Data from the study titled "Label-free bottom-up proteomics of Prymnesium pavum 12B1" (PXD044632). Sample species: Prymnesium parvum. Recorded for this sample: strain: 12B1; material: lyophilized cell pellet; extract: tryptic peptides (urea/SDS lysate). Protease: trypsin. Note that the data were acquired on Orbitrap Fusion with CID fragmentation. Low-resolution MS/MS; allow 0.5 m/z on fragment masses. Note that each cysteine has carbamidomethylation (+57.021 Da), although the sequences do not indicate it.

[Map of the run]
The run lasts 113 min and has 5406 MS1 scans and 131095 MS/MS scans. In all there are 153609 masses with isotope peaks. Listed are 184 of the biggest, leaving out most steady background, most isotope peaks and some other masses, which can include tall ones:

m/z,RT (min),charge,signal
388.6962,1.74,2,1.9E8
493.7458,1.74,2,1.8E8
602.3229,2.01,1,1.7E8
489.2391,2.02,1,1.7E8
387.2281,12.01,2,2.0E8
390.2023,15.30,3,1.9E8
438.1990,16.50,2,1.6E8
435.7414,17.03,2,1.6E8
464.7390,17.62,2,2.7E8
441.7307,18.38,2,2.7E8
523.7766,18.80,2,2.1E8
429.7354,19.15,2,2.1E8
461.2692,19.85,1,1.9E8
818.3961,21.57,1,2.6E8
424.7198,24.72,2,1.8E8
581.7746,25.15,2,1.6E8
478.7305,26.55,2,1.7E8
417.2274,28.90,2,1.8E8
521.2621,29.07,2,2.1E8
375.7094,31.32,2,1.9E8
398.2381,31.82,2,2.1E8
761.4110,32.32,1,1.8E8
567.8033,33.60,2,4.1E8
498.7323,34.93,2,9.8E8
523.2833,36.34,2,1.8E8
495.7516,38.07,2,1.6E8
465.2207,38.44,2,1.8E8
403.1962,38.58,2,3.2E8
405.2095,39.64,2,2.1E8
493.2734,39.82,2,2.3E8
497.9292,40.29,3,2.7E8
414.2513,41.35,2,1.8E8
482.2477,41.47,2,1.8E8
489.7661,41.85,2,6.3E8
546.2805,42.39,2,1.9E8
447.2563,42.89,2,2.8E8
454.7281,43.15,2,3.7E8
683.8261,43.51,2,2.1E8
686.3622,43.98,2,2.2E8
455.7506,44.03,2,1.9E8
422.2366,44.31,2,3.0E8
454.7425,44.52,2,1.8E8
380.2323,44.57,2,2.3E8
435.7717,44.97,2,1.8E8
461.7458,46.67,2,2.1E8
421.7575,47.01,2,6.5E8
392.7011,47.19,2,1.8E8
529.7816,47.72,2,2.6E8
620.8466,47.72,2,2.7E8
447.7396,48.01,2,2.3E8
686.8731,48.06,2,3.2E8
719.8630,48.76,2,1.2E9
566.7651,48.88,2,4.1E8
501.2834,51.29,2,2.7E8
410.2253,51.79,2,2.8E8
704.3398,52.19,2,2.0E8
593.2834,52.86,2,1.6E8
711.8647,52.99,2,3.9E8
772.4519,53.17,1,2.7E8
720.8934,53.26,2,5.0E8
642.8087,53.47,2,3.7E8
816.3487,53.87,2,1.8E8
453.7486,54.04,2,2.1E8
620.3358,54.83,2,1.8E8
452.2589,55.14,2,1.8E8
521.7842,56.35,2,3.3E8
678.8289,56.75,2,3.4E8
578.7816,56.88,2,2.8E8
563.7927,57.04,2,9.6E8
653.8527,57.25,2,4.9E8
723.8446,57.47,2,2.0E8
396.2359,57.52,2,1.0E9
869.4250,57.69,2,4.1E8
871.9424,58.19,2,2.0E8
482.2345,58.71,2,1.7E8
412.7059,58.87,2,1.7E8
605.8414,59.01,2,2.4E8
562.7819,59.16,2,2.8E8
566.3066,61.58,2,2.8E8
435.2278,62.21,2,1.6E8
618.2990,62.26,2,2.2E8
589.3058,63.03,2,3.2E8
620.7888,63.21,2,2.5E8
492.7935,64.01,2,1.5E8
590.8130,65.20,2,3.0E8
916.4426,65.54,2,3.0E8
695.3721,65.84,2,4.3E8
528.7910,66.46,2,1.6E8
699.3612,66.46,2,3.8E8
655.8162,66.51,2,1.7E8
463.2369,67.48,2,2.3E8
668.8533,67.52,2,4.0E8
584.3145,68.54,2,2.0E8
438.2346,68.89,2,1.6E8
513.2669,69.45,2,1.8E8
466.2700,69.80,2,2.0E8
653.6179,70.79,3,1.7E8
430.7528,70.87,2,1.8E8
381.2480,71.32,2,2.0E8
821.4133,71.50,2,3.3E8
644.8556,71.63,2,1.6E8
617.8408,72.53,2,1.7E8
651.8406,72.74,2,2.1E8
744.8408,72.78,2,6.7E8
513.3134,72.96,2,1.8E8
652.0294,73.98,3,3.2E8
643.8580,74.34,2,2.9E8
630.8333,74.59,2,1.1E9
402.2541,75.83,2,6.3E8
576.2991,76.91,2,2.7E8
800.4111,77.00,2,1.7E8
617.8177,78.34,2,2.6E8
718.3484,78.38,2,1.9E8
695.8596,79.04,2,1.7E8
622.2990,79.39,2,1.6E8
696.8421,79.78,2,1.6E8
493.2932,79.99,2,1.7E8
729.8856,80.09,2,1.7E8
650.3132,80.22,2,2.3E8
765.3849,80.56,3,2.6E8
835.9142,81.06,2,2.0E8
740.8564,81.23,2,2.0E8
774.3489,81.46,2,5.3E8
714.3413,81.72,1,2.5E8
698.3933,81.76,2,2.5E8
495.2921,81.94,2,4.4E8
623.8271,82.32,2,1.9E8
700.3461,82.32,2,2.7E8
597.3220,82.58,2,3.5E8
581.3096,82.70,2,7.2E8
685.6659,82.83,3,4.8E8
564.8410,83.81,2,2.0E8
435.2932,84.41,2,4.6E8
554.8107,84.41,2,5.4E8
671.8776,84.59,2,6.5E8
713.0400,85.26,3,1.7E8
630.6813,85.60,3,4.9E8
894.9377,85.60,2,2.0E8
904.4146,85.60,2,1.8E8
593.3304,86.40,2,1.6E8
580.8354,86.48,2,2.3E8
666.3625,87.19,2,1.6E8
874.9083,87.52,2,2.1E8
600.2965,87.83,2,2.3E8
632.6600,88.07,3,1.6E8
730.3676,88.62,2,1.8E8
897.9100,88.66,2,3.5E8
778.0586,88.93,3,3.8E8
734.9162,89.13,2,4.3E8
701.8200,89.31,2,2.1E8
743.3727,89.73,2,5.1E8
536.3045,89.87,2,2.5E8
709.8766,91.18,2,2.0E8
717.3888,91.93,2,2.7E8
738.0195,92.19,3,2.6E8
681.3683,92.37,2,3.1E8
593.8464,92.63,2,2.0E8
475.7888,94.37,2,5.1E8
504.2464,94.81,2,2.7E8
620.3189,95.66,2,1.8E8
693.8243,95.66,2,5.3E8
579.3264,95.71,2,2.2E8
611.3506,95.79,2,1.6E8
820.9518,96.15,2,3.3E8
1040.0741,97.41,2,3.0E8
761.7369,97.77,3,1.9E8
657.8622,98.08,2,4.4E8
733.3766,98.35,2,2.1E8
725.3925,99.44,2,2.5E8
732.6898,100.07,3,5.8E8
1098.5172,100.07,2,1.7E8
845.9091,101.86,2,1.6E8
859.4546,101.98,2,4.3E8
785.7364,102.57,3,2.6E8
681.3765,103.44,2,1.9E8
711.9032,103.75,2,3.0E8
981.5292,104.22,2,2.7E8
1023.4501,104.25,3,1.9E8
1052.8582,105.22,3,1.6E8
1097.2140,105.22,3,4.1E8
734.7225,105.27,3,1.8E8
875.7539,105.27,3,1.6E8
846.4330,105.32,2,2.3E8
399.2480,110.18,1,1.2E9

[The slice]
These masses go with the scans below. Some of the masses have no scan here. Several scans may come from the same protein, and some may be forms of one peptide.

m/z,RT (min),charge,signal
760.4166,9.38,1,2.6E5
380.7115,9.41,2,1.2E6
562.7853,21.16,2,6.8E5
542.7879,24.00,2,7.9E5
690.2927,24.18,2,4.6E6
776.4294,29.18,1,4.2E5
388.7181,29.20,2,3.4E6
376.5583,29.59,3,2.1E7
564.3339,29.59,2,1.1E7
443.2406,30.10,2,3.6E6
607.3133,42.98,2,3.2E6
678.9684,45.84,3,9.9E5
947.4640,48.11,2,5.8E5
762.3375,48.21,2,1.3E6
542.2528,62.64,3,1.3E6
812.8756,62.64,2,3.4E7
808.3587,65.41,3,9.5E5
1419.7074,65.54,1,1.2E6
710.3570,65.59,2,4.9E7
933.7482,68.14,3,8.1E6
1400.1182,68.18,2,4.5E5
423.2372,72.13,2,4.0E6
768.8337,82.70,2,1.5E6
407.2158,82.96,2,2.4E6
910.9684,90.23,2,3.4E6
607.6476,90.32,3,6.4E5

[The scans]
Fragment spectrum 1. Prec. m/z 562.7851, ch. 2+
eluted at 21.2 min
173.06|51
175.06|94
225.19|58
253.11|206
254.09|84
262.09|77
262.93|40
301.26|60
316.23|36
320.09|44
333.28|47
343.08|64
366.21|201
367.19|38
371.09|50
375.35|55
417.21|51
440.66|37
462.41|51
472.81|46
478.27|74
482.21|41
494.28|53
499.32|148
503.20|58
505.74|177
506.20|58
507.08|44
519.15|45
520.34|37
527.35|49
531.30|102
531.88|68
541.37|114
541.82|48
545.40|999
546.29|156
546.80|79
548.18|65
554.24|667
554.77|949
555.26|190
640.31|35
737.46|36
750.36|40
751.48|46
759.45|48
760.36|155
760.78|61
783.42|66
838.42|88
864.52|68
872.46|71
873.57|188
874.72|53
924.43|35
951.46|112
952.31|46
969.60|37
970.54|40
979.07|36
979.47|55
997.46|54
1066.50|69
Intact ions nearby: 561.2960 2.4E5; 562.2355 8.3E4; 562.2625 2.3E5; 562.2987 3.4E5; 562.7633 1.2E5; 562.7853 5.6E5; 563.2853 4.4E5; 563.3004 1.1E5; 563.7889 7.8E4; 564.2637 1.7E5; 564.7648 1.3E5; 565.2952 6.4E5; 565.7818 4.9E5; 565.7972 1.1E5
Fragment annotation: 262.09 y2 | 375.35 y3 | 503.20 y4 | 759.45 y6 | 872.46 y7 | 505.74 y8²⁺ | 253.11 b2 | 366.21 b3 | 494.28 b4 | 750.36 b6 | 225.19 a2 | 554.24 prec-H2O²⁺ | 554.77 prec-NH3²⁺ | 367.19 b3 13C
Candidate: DHLQQQLDK
Probability correct: 99%
From: Ras-related GTP-binding protein (AB1Y20_012137, A0AB34IQE8)

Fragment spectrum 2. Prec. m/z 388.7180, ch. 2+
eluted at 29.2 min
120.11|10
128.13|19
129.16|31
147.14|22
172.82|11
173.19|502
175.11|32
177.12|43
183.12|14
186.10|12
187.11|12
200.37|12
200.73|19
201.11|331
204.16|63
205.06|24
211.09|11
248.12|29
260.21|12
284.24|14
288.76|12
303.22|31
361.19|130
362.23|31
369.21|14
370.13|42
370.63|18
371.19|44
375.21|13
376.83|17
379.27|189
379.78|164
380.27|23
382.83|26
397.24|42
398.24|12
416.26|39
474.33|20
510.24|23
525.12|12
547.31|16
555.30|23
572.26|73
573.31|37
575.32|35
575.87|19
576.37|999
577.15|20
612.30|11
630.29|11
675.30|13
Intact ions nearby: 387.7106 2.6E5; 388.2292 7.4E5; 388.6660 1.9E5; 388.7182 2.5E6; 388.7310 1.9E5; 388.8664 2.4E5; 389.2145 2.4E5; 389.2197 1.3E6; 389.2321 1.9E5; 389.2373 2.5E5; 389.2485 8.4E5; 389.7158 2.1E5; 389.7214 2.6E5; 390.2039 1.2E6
Fragment annotation: 147.14 y1 | 204.16 y2 | 303.22 y3 | 416.26 y4 | 576.37 y5 | 201.11 b2 | 361.19 b3 | 573.31 b5 | 129.16 y1-H2O | 555.30 b5-H2O | 173.19 a2 | 379.27 prec-H2O²⁺ | 362.23 b3 13C
Candidate: TVCLVGK
Probability correct: 99%
From: Cytosol aminopeptidase domain-containing protein (AB1Y20_005256, A0AB34J5C9)

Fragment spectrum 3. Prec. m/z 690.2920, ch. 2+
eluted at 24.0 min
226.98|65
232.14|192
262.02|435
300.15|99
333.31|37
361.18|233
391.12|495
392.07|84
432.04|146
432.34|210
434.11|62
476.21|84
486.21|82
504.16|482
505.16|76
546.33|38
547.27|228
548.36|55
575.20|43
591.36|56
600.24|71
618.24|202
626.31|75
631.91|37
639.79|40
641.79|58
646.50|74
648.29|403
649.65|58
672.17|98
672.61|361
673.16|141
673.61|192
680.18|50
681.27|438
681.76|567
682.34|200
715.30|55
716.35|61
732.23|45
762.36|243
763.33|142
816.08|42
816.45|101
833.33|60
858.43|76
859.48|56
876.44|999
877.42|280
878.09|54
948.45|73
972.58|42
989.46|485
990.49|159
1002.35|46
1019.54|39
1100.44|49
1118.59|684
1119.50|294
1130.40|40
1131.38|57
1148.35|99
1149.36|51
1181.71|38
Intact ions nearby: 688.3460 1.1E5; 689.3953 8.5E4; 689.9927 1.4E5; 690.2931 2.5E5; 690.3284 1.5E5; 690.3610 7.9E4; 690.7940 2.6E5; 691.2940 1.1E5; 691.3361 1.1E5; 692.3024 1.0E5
Fragment annotation: 232.14 y2 | 361.18 y3 | 432.34 y4 | 547.27 y5 | 648.29 y6 | 762.36 y7 | 876.44 y8 | 989.46 y9 | 1118.59 y10 | 639.79 y11²⁺ | 262.02 b2 | 391.12 b3 | 504.16 b4 | 618.24 b5 | 732.23 b6 | 833.33 b7 | 948.45 b8 | 1019.54 b9 | 1148.35 b10 | 858.43 y8-H2O | 1100.44 y10-H2O | 486.21 b4-H2O | 600.24 b5-H2O | 715.30 b6-NH3 | 1002.35 b9-NH3 | 1130.40 b10-H2O | 1131.38 b10-NH3 | 476.21 a4 | 681.76 prec-H2O²⁺ | 392.07 b3 13C | 505.16 b4 13C | 548.36 y5 13C | 763.33 y7 13C | 877.42 y8 13C | 990.49 y9 13C | 1119.50 y10 13C | 1149.36 b10 13C
Candidate: TCEINNTDAEGR
Probability correct: 99%
From: Cytosol aminopeptidase domain-containing protein (AB1Y20_005256, A0AB34J5C9)

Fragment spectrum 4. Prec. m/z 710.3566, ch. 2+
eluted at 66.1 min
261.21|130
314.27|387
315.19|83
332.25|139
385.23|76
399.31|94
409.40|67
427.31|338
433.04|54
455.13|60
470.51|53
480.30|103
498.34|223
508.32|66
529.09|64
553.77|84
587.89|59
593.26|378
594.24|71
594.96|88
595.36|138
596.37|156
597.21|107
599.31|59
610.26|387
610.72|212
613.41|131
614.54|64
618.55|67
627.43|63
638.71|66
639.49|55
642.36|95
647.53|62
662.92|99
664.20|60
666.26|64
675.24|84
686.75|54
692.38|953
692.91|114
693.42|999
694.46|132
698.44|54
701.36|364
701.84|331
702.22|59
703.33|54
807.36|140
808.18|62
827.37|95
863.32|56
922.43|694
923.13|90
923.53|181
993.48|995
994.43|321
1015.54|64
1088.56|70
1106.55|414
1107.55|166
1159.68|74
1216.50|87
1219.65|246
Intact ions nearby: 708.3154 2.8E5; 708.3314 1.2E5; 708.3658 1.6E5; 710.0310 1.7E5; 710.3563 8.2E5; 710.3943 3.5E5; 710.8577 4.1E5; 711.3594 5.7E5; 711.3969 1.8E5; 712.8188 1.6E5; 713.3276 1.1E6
Fragment annotation: 261.21 y3 | 332.25 y4 | 593.26 y6 | 807.36 y8 | 922.43 y9 | 993.48 y10 | 1106.55 y11 | 553.77 y11²⁺ | 1219.65 y12 | 610.26 y12²⁺ | 314.27 b3 | 427.31 b4 | 498.34 b5 | 613.41 b6 | 827.37 b8 | 1159.68 b11 | 1216.50 b12 | 409.40 b4-H2O | 480.30 b5-H2O | 595.36 b6-H2O | 596.37 b6-NH3 | 399.31 a4 | 470.51 a5 | 701.36 prec-H2O²⁺ | 594.24 y6 13C | 614.54 b6 13C | 808.18 y8 13C | 994.43 y10 13C | 1107.55 y11 13C
Candidate: TVLIADVDCTAGGK
Probability correct: 99%
From: Thioredoxin domain-containing protein (AB1Y20_015587, A0AB34JY72)

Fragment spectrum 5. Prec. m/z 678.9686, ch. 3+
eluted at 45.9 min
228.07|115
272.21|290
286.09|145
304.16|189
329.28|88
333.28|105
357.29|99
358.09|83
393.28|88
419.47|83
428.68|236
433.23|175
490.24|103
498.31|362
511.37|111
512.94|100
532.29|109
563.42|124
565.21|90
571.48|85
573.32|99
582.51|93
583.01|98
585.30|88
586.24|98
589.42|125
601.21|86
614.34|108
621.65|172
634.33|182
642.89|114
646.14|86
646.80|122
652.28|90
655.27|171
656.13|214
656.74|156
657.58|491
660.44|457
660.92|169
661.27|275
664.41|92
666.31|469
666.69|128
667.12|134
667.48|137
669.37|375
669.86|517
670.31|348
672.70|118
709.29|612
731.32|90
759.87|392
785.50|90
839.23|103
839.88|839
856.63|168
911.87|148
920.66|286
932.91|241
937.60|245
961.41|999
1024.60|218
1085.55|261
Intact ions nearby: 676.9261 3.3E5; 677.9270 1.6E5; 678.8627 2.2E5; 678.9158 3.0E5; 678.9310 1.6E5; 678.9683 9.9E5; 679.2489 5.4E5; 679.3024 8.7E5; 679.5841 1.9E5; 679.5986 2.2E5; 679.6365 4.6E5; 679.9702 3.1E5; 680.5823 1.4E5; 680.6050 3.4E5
Fragment annotation: 304.16 y2 | 433.23 y3 | 589.42 y4 | 511.37 y8²⁺ | 660.92 y11²⁺ | 709.29 y12²⁺ | 759.87 y13²⁺ | 839.88 y14²⁺ | 932.91 y16²⁺ | 961.41 y17²⁺ | 228.07 b3 | 357.29 b4 | 666.31 b13²⁺ | 657.58 b13-H2O²⁺
Candidate: IGGECTPGELSETDREER
Probability correct: 99%
From: Uncharacterized protein (AB1Y20_016260, A0AB34IER4)

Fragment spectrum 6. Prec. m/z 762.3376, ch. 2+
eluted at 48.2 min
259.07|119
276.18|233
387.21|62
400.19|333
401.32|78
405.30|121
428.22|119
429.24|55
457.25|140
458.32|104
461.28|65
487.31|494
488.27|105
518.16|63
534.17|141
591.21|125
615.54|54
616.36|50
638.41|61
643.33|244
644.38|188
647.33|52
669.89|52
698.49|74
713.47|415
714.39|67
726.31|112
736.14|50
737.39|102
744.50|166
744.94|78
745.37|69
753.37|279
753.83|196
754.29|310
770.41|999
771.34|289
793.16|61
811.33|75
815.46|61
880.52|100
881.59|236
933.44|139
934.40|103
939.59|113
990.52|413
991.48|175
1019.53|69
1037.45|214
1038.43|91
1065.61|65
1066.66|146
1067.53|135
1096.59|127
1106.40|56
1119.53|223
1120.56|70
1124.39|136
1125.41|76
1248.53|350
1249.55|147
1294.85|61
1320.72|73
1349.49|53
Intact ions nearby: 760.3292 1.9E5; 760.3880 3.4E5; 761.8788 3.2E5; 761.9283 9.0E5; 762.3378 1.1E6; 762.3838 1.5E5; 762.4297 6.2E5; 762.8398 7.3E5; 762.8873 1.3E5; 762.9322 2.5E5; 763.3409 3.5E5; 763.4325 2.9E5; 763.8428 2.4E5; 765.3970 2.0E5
Fragment annotation: 400.19 y3 | 487.31 y4 | 616.36 y5 | 713.47 y6 | 770.41 y7 | 933.44 y8 | 990.52 y9 | 1119.53 y10 | 1248.53 y11 | 276.18 b2 | 405.30 b3 | 534.17 b4 | 591.21 b5 | 754.29 b6 | 811.33 b7 | 1037.45 b9 | 1124.39 b10 | 1349.49 b12 | 259.07 b2-NH3 | 387.21 b3-H2O | 1019.53 b9-H2O | 1106.40 b10-H2O | 726.31 a6 | 401.32 y3 13C | 488.27 y4 13C | 714.39 y6 13C | 771.34 y7 13C | 934.40 y8 13C | 991.48 y9 13C | 1038.43 b9 13C | 1120.56 y10 13C | 1125.41 b10 13C | 1249.55 y11 13C
Candidate: FQEEGYGPESPQR
Probability correct: 99%
From: phosphoglucomutase (alpha-D-glucose-1,6-bisphosphate-dependent) (AB1Y20_019771, A0AB34JVD1)

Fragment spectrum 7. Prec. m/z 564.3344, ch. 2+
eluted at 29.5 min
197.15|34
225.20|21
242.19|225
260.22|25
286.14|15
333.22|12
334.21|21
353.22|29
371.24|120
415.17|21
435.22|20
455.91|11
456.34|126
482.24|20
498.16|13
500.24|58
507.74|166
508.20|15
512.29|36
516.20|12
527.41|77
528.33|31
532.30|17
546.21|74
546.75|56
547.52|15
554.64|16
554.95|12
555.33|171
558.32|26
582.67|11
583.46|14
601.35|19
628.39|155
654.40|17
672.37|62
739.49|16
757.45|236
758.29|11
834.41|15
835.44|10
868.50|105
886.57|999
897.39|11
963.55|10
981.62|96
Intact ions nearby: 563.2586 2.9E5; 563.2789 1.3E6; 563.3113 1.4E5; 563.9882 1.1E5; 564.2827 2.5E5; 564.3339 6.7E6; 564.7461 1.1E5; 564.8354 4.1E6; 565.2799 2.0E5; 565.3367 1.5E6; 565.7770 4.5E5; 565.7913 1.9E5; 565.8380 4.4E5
Fragment annotation: 260.22 y2 | 456.34 y4 | 527.41 y5 | 628.39 y6 | 757.45 y7 | 886.57 y8 | 507.74 y9²⁺ | 242.19 b2 | 371.24 b3 | 500.24 b4 | 601.35 b5 | 672.37 b6 | 868.50 b8 | 981.62 b9 | 225.20 b2-NH3 | 353.22 b3-H2O | 555.33 prec-H2O²⁺ | 528.33 y5 13C | 758.29 y7 13C
Candidate: LKEETAPVIK
Probability correct: 99%
From: Thioredoxin domain-containing protein (AB1Y20_015587, A0AB34JY72)

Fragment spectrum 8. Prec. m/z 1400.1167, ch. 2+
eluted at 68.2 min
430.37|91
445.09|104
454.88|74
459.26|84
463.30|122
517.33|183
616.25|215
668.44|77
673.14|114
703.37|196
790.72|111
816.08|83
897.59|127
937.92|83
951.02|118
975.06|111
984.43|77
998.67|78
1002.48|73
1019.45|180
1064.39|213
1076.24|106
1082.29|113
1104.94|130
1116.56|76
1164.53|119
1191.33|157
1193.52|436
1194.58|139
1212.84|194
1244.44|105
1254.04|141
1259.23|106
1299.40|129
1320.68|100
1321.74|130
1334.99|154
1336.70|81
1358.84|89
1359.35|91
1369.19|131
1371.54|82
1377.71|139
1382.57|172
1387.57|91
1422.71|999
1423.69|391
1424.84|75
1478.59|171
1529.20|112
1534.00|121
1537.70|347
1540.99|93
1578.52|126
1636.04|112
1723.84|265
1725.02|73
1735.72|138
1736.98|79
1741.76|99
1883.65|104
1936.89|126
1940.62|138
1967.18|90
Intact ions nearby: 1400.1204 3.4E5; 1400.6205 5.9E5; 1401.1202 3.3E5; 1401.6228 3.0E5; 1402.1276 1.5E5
Fragment annotation: 517.33 y4 | 703.37 y6 | 1064.39 y9 | 1193.52 y10 | 1321.74 y11 | 1422.71 y12 | 1537.70 y13 | 1723.84 y15 | 1883.65 y16 | 1940.62 y17 | 1019.45 y18²⁺ | 1212.84 y22²⁺ | 463.30 b4 | 1377.71 b13 | 1478.59 b14 | 1735.72 b16 | 445.09 b4-H2O | 1244.44 b12-H2O | 1194.58 y10 13C | 1423.69 y12 13C | 1725.02 y15 13C
Candidate: FVESELGPGCSVDTKENCSADQLEK
Probability correct: 99%
From: Thioredoxin domain-containing protein (AB1Y20_015587, A0AB34JY72)

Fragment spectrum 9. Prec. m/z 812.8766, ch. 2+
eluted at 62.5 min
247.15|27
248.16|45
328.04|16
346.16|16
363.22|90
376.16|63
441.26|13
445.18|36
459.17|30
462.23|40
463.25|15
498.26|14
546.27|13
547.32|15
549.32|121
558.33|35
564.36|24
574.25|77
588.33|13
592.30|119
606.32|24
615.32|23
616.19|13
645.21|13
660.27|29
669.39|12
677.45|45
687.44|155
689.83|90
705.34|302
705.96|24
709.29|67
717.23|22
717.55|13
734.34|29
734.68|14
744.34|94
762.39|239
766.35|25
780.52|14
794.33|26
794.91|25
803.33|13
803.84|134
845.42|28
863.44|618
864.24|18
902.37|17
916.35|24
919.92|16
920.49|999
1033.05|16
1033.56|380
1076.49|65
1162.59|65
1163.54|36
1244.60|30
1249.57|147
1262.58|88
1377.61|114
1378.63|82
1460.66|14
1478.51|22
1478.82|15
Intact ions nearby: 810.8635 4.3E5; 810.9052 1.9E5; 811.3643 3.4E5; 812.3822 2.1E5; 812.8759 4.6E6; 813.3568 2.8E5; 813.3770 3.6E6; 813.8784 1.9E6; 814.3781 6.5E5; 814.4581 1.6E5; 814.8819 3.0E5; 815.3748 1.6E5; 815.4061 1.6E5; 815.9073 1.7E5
Against scan 8, this peptide measures about 1174.48 Da lighter. The peaks in common include scan 8's b13 and b14. Moved by the same mass: that scan's y12 to 248.16 (y2 here), y13 to 363.22 (y3 here), y15 to 549.32 (y5 here), y16 to 709.29 (y6 here), y17 to 766.35 (y7 here).
Fragment annotation: 248.16 y2 | 363.22 y3 | 462.23 y4 | 549.32 y5 | 709.29 y6 | 766.35 y7 | 863.44 y8 | 920.49 y9 | 1033.56 y10 | 1162.59 y11 | 1249.57 y12 | 1378.63 y13 | 689.83 y13²⁺ | 247.15 b2 | 376.16 b3 | 592.30 b5 | 705.34 b6 | 762.39 b7 | 916.35 b9 | 1076.49 b10 | 1163.54 b11 | 1262.58 b12 | 1377.61 b13 | 1478.51 b14 | 845.42 y8-H2O | 445.18 b4-H2O | 574.25 b5-H2O | 687.44 b6-H2O | 744.34 b7-H2O | 1244.60 b12-H2O | 564.36 a5 | 677.45 a6 | 734.34 a7 | 803.84 prec-H2O²⁺ | 864.24 y8 13C
Candidate: FVESELGPGCSVDTK
Probability correct: 99%
From: Thioredoxin domain-containing protein (AB1Y20_015587, A0AB34JY72)

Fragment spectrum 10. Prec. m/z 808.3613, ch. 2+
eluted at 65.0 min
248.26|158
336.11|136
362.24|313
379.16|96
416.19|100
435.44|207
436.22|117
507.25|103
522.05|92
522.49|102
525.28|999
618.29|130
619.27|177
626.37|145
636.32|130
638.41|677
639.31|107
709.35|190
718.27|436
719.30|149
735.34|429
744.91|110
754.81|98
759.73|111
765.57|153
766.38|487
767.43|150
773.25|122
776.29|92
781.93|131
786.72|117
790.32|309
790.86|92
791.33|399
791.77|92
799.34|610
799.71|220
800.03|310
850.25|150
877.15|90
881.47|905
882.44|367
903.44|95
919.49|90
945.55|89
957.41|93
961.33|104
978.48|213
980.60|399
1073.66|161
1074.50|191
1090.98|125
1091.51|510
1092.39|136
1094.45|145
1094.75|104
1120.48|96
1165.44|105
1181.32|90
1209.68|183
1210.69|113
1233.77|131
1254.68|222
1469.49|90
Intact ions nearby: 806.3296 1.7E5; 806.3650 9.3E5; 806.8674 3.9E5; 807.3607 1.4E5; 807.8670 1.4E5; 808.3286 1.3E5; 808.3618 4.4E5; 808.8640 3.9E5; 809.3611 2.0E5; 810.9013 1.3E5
Fragment annotation: 248.26 y2 | 362.24 y3 | 525.28 y4 | 638.41 y5 | 709.35 y6 | 766.38 y7 | 881.47 y8 | 980.60 y9 | 1094.45 y10 | 1209.68 y11 | 336.11 b3 | 522.05 b5 | 636.32 b6 | 735.34 b7 | 850.25 b8 | 978.48 b10 | 1091.51 b11 | 1254.68 b12 | 1469.49 b14 | 507.25 y4-H2O | 618.29 b6-H2O | 619.27 b6-NH3 | 718.27 b7-NH3 | 961.33 b10-NH3 | 1074.50 b11-NH3 | 379.16 a4 | 799.34 prec-H2O²⁺ | 639.31 y5 13C | 719.30 b7-NH3 13C | 767.43 y7 13C | 882.44 y8 13C | 1092.39 b11 13C | 1210.69 y11 13C
Candidate: GYDADNVDGAIYNTK
Probability correct: 99%
From: Uncharacterized protein (AB1Y20_004336, A0AB34IZ16)

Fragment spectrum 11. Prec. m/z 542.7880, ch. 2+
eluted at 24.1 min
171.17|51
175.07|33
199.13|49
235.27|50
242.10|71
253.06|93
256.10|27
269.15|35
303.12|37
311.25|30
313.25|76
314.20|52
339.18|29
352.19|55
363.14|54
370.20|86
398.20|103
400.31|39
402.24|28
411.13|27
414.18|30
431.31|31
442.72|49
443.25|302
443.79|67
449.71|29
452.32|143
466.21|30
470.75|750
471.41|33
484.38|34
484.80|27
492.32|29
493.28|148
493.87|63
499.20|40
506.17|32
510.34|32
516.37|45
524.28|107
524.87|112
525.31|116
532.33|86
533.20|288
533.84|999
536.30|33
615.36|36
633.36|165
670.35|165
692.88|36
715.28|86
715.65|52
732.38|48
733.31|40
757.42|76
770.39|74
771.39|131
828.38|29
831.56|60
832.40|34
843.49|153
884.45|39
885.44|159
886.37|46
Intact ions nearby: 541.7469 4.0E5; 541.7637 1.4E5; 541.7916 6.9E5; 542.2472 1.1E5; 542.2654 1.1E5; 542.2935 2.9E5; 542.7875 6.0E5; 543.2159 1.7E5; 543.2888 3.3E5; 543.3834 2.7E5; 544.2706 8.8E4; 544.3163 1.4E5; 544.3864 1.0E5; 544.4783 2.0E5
Fragment annotation: 175.07 y1 | 303.12 y2 | 431.31 y3 | 532.33 y4 | 633.36 y5 | 843.49 y7 | 470.75 y8²⁺ | 242.10 b3 | 339.18 b4 | 452.32 b5 | 615.36 y5-H2O | 311.25 a4 | 525.31 a6 | 533.84 prec-H2O²⁺
Candidate: SGPPLTTQQR
Probability correct: 99%
From: Nucleotide-diphospho-sugar transferase domain-containing protein (AB1Y20_006290, A0AB34J5I3)

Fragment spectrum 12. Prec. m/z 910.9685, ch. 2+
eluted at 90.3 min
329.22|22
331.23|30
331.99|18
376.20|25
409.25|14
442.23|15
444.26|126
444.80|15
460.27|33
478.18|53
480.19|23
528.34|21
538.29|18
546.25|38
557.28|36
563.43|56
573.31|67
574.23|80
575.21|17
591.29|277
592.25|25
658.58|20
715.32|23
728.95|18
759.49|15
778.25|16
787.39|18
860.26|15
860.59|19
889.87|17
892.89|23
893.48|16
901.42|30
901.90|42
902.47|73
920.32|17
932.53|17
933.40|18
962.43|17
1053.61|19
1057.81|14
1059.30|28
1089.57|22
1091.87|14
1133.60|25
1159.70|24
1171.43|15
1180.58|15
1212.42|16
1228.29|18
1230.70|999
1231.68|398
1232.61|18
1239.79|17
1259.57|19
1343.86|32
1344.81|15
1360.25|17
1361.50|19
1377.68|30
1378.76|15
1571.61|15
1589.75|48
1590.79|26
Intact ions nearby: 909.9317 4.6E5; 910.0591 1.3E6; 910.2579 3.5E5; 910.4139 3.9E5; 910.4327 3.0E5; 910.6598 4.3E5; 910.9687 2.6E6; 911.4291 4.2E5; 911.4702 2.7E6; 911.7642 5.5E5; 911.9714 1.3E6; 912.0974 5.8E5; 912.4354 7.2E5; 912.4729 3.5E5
Fragment annotation: 331.23 y3 | 444.26 y4 | 557.28 y5 | 658.58 y6 | 759.49 y7 | 1133.60 y11 | 1230.70 y12 | 1343.86 y13 | 478.18 b4 | 591.29 b5 | 1377.68 b13 | 1589.75 b15 | 460.27 b4-H2O | 573.31 b5-H2O | 574.23 b5-NH3 | 563.43 a5 | 901.90 prec-H2O²⁺ | 575.21 b5-NH3 13C | 592.25 b5 13C | 1231.68 y12 13C | 1344.81 y13 13C | 1378.76 b13 13C | 1590.79 b15 13C
Candidate: FDSQIPSDATTTILVGR
Probability correct: 99%
From: Cytosol aminopeptidase domain-containing protein (AB1Y20_005256, A0AB34J5C9)

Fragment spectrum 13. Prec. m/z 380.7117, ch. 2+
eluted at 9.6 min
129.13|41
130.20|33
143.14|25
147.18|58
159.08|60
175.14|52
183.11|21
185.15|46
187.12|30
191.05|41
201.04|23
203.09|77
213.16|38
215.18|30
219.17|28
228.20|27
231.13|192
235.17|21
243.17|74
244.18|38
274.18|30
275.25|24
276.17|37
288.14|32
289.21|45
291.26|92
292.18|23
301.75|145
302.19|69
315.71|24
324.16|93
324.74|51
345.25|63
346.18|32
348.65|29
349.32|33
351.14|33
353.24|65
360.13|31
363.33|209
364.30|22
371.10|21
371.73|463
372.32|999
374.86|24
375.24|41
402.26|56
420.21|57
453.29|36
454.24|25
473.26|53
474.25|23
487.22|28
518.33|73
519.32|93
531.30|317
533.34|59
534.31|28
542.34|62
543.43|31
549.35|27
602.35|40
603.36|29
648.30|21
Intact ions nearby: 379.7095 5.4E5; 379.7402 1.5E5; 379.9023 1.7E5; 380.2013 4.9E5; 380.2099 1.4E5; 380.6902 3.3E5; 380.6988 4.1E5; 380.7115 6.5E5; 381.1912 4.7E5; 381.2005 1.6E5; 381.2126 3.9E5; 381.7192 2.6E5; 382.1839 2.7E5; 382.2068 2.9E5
Fragment annotation: 147.18 y1 | 473.26 y4 | 602.35 y5 | 301.75 y5²⁺ | 159.08 b2 | 288.14 b3 | 371.73 prec-H2O²⁺ | 474.25 y4 13C
Candidate: TGETPKK
Probability correct: 80%
From: Chromo domain-containing protein (AB1Y20_001428, A0AB34KAV1), if the peptide is right

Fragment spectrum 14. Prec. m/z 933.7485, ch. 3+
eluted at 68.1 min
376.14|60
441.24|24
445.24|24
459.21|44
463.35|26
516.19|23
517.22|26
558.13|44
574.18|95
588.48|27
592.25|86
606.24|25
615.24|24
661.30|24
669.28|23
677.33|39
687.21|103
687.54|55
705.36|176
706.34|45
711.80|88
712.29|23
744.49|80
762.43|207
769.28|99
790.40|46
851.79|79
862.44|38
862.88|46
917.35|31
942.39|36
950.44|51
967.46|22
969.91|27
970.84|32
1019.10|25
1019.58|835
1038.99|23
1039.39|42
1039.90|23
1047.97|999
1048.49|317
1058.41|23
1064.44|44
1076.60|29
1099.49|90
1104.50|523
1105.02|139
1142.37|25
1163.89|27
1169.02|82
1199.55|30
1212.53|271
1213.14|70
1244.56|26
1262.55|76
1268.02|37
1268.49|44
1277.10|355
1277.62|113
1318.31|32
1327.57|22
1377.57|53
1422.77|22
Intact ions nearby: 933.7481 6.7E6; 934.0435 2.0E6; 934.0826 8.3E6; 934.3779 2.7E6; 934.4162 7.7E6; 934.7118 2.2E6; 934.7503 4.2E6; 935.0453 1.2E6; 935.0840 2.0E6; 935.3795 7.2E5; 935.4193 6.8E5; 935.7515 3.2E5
The same neutral mass as scan 8, in a different charge state and at about the same time. Shared peaks include that scan's b4, b13, y4, y9, y12, y18²⁺ and y22²⁺.
Fragment annotation: 517.22 y4 | 790.40 y7 | 950.44 y8 | 1064.44 y9 | 661.30 y11²⁺ | 1422.77 y12 | 711.80 y12²⁺ | 769.28 y13²⁺ | 862.44 y15²⁺ | 942.39 y16²⁺ | 970.84 y17²⁺ | 1019.58 y18²⁺ | 1047.97 y19²⁺ | 1104.50 y20²⁺ | 1169.02 y21²⁺ | 1212.53 y22²⁺ | 1277.10 y23²⁺ | 376.14 b3 | 463.35 b4 | 592.25 b5 | 705.36 b6 | 762.43 b7 | 1076.60 b10 | 1377.57 b13 | 1038.99 y19-H2O²⁺ | 445.24 b4-H2O | 574.18 b5-H2O | 687.21 b6-H2O | 744.49 b7-H2O | 1058.41 b10-H2O | 1244.56 b12-H2O | 677.33 a6 | 706.34 b6 13C
Candidate: FVESELGPGCSVDTKENCSADQLEK
Probability correct: 99%
From: Thioredoxin domain-containing protein (AB1Y20_015587, A0AB34JY72)

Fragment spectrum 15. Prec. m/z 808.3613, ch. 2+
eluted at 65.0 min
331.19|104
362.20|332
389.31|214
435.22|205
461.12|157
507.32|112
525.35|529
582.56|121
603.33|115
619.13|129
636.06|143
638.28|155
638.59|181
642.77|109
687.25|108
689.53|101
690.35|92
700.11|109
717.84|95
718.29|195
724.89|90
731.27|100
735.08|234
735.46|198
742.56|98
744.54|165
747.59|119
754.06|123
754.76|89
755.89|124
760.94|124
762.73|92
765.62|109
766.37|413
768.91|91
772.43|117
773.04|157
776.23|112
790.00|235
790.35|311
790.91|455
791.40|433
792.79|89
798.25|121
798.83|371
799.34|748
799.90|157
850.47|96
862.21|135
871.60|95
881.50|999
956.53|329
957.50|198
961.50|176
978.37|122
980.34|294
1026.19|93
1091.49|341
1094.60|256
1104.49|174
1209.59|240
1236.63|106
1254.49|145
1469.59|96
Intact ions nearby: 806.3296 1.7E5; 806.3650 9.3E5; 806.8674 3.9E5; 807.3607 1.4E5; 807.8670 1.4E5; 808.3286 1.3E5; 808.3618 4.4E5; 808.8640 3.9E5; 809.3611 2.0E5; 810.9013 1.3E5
The same precursor as scan 10 and at about the same time. Recurring here: that scan's y3, y4, y5, y7, y8, y9, y10 and y11.
Fragment annotation: 362.20 y3 | 525.35 y4 | 638.59 y5 | 766.37 y7 | 881.50 y8 | 980.34 y9 | 1094.60 y10 | 1209.59 y11 | 636.06 b6 | 735.46 b7 | 850.47 b8 | 978.37 b10 | 1091.49 b11 | 1254.49 b12 | 1469.59 b14 | 507.32 y4-H2O | 389.31 b4-H2O | 619.13 b6-NH3 | 718.29 b7-NH3 | 1236.63 b12-H2O | 799.34 prec-H2O²⁺
Candidate: GYDADNVDGAIYNTK
Probability correct: 99%
From: Uncharacterized protein (AB1Y20_004336, A0AB34IZ16)

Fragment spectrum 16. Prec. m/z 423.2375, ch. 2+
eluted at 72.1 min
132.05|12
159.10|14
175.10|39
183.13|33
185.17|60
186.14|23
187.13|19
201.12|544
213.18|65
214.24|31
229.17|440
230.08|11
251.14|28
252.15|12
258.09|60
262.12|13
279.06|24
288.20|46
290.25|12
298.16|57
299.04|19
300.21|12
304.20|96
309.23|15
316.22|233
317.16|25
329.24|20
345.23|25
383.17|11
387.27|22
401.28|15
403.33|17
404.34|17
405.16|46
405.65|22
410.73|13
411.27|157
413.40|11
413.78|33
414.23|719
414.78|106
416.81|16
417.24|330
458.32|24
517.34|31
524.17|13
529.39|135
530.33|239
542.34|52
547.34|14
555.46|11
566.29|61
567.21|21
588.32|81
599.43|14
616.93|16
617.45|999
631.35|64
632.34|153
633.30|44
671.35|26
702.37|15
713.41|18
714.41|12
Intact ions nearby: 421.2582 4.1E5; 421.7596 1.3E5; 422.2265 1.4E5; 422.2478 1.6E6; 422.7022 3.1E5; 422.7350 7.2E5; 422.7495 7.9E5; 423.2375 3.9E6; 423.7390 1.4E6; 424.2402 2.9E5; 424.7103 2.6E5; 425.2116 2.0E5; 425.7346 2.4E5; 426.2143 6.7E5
Fragment annotation: 175.10 y1 | 304.20 y2 | 417.24 y3 | 530.33 y4 | 617.45 y5 | 229.17 b2 | 316.22 b3 | 542.34 b5 | 671.35 b6 | 298.16 b3-H2O | 411.27 b4-H2O | 201.12 a2 | 288.20 a3 | 414.23 prec-H2O²⁺
Candidate: DLSILER
Probability correct: 75%

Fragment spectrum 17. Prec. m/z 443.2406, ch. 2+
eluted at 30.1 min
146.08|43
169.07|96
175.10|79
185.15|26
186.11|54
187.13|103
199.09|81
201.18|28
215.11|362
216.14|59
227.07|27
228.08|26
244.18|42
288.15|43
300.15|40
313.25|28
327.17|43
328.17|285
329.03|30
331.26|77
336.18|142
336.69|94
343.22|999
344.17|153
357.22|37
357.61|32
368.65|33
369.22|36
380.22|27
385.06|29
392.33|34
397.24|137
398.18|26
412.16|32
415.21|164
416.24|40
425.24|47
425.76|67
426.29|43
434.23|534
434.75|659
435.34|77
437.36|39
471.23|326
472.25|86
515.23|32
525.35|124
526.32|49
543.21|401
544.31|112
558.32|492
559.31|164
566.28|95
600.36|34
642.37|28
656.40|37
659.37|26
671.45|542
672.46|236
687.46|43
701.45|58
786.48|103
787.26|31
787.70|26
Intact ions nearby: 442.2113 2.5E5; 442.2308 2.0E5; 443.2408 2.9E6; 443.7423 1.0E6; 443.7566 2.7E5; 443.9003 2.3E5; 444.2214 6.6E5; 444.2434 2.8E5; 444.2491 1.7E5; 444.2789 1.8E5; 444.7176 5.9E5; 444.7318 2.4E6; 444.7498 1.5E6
Fragment annotation: 175.10 y1 | 343.22 y3 | 471.23 y4 | 558.32 y5 | 671.45 y6 | 336.18 y6²⁺ | 786.48 y7 | 215.11 b2 | 328.17 b3 | 415.21 b4 | 543.21 b5 | 397.24 b4-H2O | 525.35 b5-H2O | 187.13 a2 | 300.15 a3 | 434.23 prec-H2O²⁺ | 398.18 b4-H2O 13C | 416.24 b4 13C | 472.25 y4 13C | 544.31 b5 13C | 559.31 y5 13C | 672.46 y6 13C
Candidate: VDLSQPAR
Probability correct: 99%
From: phosphoglucomutase (alpha-D-glucose-1,6-bisphosphate-dependent) (AB1Y20_019771, A0AB34JVD1)

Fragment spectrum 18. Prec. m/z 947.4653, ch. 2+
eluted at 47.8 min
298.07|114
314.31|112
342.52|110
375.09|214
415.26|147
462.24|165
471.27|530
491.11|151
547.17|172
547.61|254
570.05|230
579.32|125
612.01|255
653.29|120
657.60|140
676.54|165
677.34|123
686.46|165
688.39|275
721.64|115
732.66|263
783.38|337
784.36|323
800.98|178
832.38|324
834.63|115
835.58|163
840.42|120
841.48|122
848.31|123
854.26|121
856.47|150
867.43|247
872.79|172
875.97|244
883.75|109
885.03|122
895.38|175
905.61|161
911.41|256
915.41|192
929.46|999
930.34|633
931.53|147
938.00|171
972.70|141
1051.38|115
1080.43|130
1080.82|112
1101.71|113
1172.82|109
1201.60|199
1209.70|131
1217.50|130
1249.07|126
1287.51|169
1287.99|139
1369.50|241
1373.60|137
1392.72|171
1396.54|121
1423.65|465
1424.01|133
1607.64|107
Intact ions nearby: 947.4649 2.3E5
Fragment annotation: 471.27 y4 | 1101.71 y10 | 1172.82 y11 | 1287.51 y12 | 1080.43 b10 | 1423.65 b13 | 579.32 a5
Candidate: LHEVQDATGETLEPAQR
Probability correct: 90%
From: Uncharacterized protein (AB1Y20_016260, A0AB34IER4)

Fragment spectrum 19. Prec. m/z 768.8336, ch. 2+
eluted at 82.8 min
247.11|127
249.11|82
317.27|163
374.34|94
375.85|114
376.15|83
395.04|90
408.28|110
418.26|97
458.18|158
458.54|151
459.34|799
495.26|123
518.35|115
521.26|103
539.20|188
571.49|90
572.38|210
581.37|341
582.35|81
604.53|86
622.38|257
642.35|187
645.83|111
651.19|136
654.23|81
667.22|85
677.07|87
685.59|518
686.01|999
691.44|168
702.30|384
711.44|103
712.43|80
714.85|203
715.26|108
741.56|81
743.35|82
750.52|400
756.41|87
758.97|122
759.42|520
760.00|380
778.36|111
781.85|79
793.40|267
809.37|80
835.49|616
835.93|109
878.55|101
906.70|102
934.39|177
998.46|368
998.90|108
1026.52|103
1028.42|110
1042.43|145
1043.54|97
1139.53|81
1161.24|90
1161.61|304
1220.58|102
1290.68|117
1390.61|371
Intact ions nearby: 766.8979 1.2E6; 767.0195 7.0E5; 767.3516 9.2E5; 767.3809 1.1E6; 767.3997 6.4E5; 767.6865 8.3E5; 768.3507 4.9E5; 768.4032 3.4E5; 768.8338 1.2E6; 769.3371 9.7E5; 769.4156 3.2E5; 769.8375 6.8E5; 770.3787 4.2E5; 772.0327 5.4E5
Fragment annotation: 317.27 y3 | 418.26 y4 | 691.44 y6 | 778.36 y7 | 835.49 y8 | 998.46 y9 | 1161.61 y10 | 581.37 y10²⁺ | 1290.68 y11 | 645.83 y11²⁺ | 711.44 y12²⁺ | 247.11 b2 | 376.15 b3 | 539.20 b4 | 702.30 b5 | 1220.58 b10 | 1390.61 b12 | 521.26 b4-H2O | 760.00 prec-H2O²⁺
Candidate: DMEYYGSCLTAVK
Probability correct: 99%
From: Ras-related GTP-binding protein (AB1Y20_012137, A0AB34IQE8)

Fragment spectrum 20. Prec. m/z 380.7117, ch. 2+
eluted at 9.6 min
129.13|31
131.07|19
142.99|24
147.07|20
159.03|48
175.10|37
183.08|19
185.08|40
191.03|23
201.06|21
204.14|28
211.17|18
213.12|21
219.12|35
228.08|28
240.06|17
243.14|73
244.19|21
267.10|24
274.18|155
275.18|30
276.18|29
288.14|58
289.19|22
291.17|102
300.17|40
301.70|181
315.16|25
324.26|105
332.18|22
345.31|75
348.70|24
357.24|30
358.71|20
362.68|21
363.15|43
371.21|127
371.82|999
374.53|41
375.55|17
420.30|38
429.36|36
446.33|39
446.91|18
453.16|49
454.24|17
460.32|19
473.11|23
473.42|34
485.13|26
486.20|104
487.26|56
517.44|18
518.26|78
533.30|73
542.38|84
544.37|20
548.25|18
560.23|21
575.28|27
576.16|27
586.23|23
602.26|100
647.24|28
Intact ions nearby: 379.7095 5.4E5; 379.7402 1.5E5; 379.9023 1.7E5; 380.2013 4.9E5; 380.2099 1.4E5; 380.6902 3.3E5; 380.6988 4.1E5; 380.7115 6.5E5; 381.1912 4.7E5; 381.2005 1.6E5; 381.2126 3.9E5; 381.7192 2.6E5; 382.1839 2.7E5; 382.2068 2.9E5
Fragment annotation: 473.42 y4 | 602.26 y5 | 301.70 y5²⁺ | 159.03 b2 | 288.14 b3 | 486.20 b5 | 371.21 b4-H2O | 371.82 prec-H2O²⁺
Candidate: TGETPKK
Probability correct: 98%
From: Chromo domain-containing protein (AB1Y20_001428, A0AB34KAV1)

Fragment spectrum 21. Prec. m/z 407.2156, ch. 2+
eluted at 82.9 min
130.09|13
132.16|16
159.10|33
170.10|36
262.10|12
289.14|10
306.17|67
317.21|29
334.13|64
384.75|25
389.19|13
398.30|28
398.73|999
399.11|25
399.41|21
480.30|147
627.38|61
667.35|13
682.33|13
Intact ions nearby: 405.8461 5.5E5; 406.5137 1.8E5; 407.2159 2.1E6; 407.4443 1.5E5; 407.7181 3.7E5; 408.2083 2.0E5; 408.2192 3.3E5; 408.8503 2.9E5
Fragment annotation: -
Candidate: no reliable match

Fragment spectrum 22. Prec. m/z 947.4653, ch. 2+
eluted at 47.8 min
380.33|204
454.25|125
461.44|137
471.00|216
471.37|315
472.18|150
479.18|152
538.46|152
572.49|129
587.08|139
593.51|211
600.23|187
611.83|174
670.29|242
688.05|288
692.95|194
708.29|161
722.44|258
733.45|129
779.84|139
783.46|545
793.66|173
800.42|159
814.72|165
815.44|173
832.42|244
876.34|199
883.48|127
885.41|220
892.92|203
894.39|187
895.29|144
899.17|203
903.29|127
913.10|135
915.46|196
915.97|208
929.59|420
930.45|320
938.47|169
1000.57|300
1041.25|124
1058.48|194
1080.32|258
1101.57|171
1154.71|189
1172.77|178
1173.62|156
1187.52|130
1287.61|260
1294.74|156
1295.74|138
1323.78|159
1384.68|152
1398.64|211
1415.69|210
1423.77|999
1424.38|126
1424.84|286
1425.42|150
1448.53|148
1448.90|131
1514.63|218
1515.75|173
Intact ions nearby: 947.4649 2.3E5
Same precursor as scan 18 and at about the same time. The peaks in common include scan 18's b13, y4, y10, y11 and y12.
Fragment annotation: 471.37 y4 | 600.23 y5 | 814.72 y7 | 1000.57 y9 | 1101.57 y10 | 1172.77 y11 | 587.08 y11²⁺ | 1287.61 y12 | 1415.69 y13 | 1514.63 y14 | 380.33 b3 | 479.18 b4 | 722.44 b6 | 793.66 b7 | 894.39 b8 | 1294.74 b12 | 1423.77 b13 | 454.25 y4-NH3 | 1398.64 y13-NH3 | 461.44 b4-H2O | 876.34 b8-H2O | 938.47 prec-H2O²⁺ | 1173.62 y11 13C | 1295.74 b12 13C | 1515.75 y14 13C
Candidate: LHEVQDATGETLEPAQR
Probability correct: 99%
From: Uncharacterized protein (AB1Y20_016260, A0AB34IER4)

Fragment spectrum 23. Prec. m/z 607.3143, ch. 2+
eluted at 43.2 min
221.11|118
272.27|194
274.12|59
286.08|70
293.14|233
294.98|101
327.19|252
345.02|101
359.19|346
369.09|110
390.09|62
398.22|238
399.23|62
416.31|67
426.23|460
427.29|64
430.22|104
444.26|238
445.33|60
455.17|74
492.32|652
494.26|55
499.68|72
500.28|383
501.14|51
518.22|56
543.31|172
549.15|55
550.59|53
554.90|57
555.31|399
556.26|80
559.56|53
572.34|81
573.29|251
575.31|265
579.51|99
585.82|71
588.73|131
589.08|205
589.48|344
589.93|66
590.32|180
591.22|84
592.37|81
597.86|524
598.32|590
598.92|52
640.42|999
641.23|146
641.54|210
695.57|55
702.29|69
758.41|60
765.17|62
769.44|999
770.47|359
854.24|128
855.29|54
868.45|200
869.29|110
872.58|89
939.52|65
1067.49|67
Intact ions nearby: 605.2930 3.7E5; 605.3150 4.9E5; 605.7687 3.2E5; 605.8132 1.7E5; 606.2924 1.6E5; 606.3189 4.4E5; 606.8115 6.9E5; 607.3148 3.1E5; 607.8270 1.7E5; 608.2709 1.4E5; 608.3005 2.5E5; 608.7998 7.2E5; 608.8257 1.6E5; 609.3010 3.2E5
Fragment annotation: -
Candidate: no peptide assigned

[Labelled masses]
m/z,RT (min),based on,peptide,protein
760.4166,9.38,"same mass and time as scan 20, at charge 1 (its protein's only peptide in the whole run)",TGETPKK,Chromo domain-containing protein (A0AB34KAV1) (rests on one peptide)
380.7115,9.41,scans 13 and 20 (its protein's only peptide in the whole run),TGETPKK,Chromo domain-containing protein (A0AB34KAV1) (rests on one peptide)
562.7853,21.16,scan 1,DHLQQQLDK,Ras-related GTP-binding protein (A0AB34IQE8)
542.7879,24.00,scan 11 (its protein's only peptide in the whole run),SGPPLTTQQR,Nucleotide-diphospho-sugar transferase domain-containing protein (A0AB34J5I3) (rests on one peptide)
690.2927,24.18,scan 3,TCEINNTDAEGR,Cytosol aminopeptidase domain-containing protein (A0AB34J5C9)
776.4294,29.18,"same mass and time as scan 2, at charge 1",TVCLVGK,Cytosol aminopeptidase domain-containing protein (A0AB34J5C9)
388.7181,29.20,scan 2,TVCLVGK,Cytosol aminopeptidase domain-containing protein (A0AB34J5C9)
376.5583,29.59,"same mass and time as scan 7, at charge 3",LKEETAPVIK,Thioredoxin domain-containing protein (A0AB34JY72)
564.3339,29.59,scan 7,LKEETAPVIK,Thioredoxin domain-containing protein (A0AB34JY72)
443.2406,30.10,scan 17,VDLSQPAR,"phosphoglucomutase (alpha-D-glucose-1,6-bisphosphate-dependent) (A0AB34JVD1)"
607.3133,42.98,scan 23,no label,-
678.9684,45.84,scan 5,IGGECTPGELSETDREER,Uncharacterized protein (A0AB34IER4)
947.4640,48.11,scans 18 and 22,LHEVQDATGETLEPAQR,Uncharacterized protein (A0AB34IER4)
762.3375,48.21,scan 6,FQEEGYGPESPQR,"phosphoglucomutase (alpha-D-glucose-1,6-bisphosphate-dependent) (A0AB34JVD1)"
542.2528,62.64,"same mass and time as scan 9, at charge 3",FVESELGPGCSVDTK,Thioredoxin domain-containing protein (A0AB34JY72)
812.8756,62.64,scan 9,FVESELGPGCSVDTK,Thioredoxin domain-containing protein (A0AB34JY72)
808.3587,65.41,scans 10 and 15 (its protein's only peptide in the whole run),GYDADNVDGAIYNTK,Uncharacterized protein (A0AB34IZ16) (rests on one peptide)
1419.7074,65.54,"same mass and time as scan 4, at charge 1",TVLIADVDCTAGGK,Thioredoxin domain-containing protein (A0AB34JY72)
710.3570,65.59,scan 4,TVLIADVDCTAGGK,Thioredoxin domain-containing protein (A0AB34JY72)
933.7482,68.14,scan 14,FVESELGPGCSVDTKENCSADQLEK,Thioredoxin domain-containing protein (A0AB34JY72)
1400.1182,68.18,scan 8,FVESELGPGCSVDTKENCSADQLEK,Thioredoxin domain-containing protein (A0AB34JY72)
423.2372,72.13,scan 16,DLSILER (uncertain),-
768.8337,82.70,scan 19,DMEYYGSCLTAVK,Ras-related GTP-binding protein (A0AB34IQE8)
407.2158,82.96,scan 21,no label,-
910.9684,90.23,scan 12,FDSQIPSDATTTILVGR,Cytosol aminopeptidase domain-containing protein (A0AB34J5C9)
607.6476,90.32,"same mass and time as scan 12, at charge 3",FDSQIPSDATTTILVGR,Cytosol aminopeptidase domain-containing protein (A0AB34J5C9)

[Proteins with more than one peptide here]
- Scans 1 and 19: 2 peptides of Ras-related GTP-binding protein (AB1Y20_012137, A0AB34IQE8). These scans cover residues 97-109 and 182-190 of its 333 residues.
- Scans 2, 3 and 12: 3 peptides of Cytosol aminopeptidase domain-containing protein (AB1Y20_005256, A0AB34J5C9). These scans cover residues 63-79, 316-322 and 398-409 of its 565 residues.
- Scans 4, 7, 8, 9 and 14: 4 peptides of Thioredoxin domain-containing protein (AB1Y20_015587, A0AB34JY72). These scans cover residues 17-30, 69-93 and 144-153 of its 172 residues.
- Scans 5, 18 and 22: 2 peptides of Uncharacterized protein (AB1Y20_016260, A0AB34IER4). These scans cover residues 43-60 and 108-124 of its 301 residues.
- Scans 6 and 17: 2 peptides of phosphoglucomutase (alpha-D-glucose-1,6-bisphosphate-dependent) (AB1Y20_019771, A0AB34JVD1). These scans cover residues 260-267 and 571-583 of its 686 residues.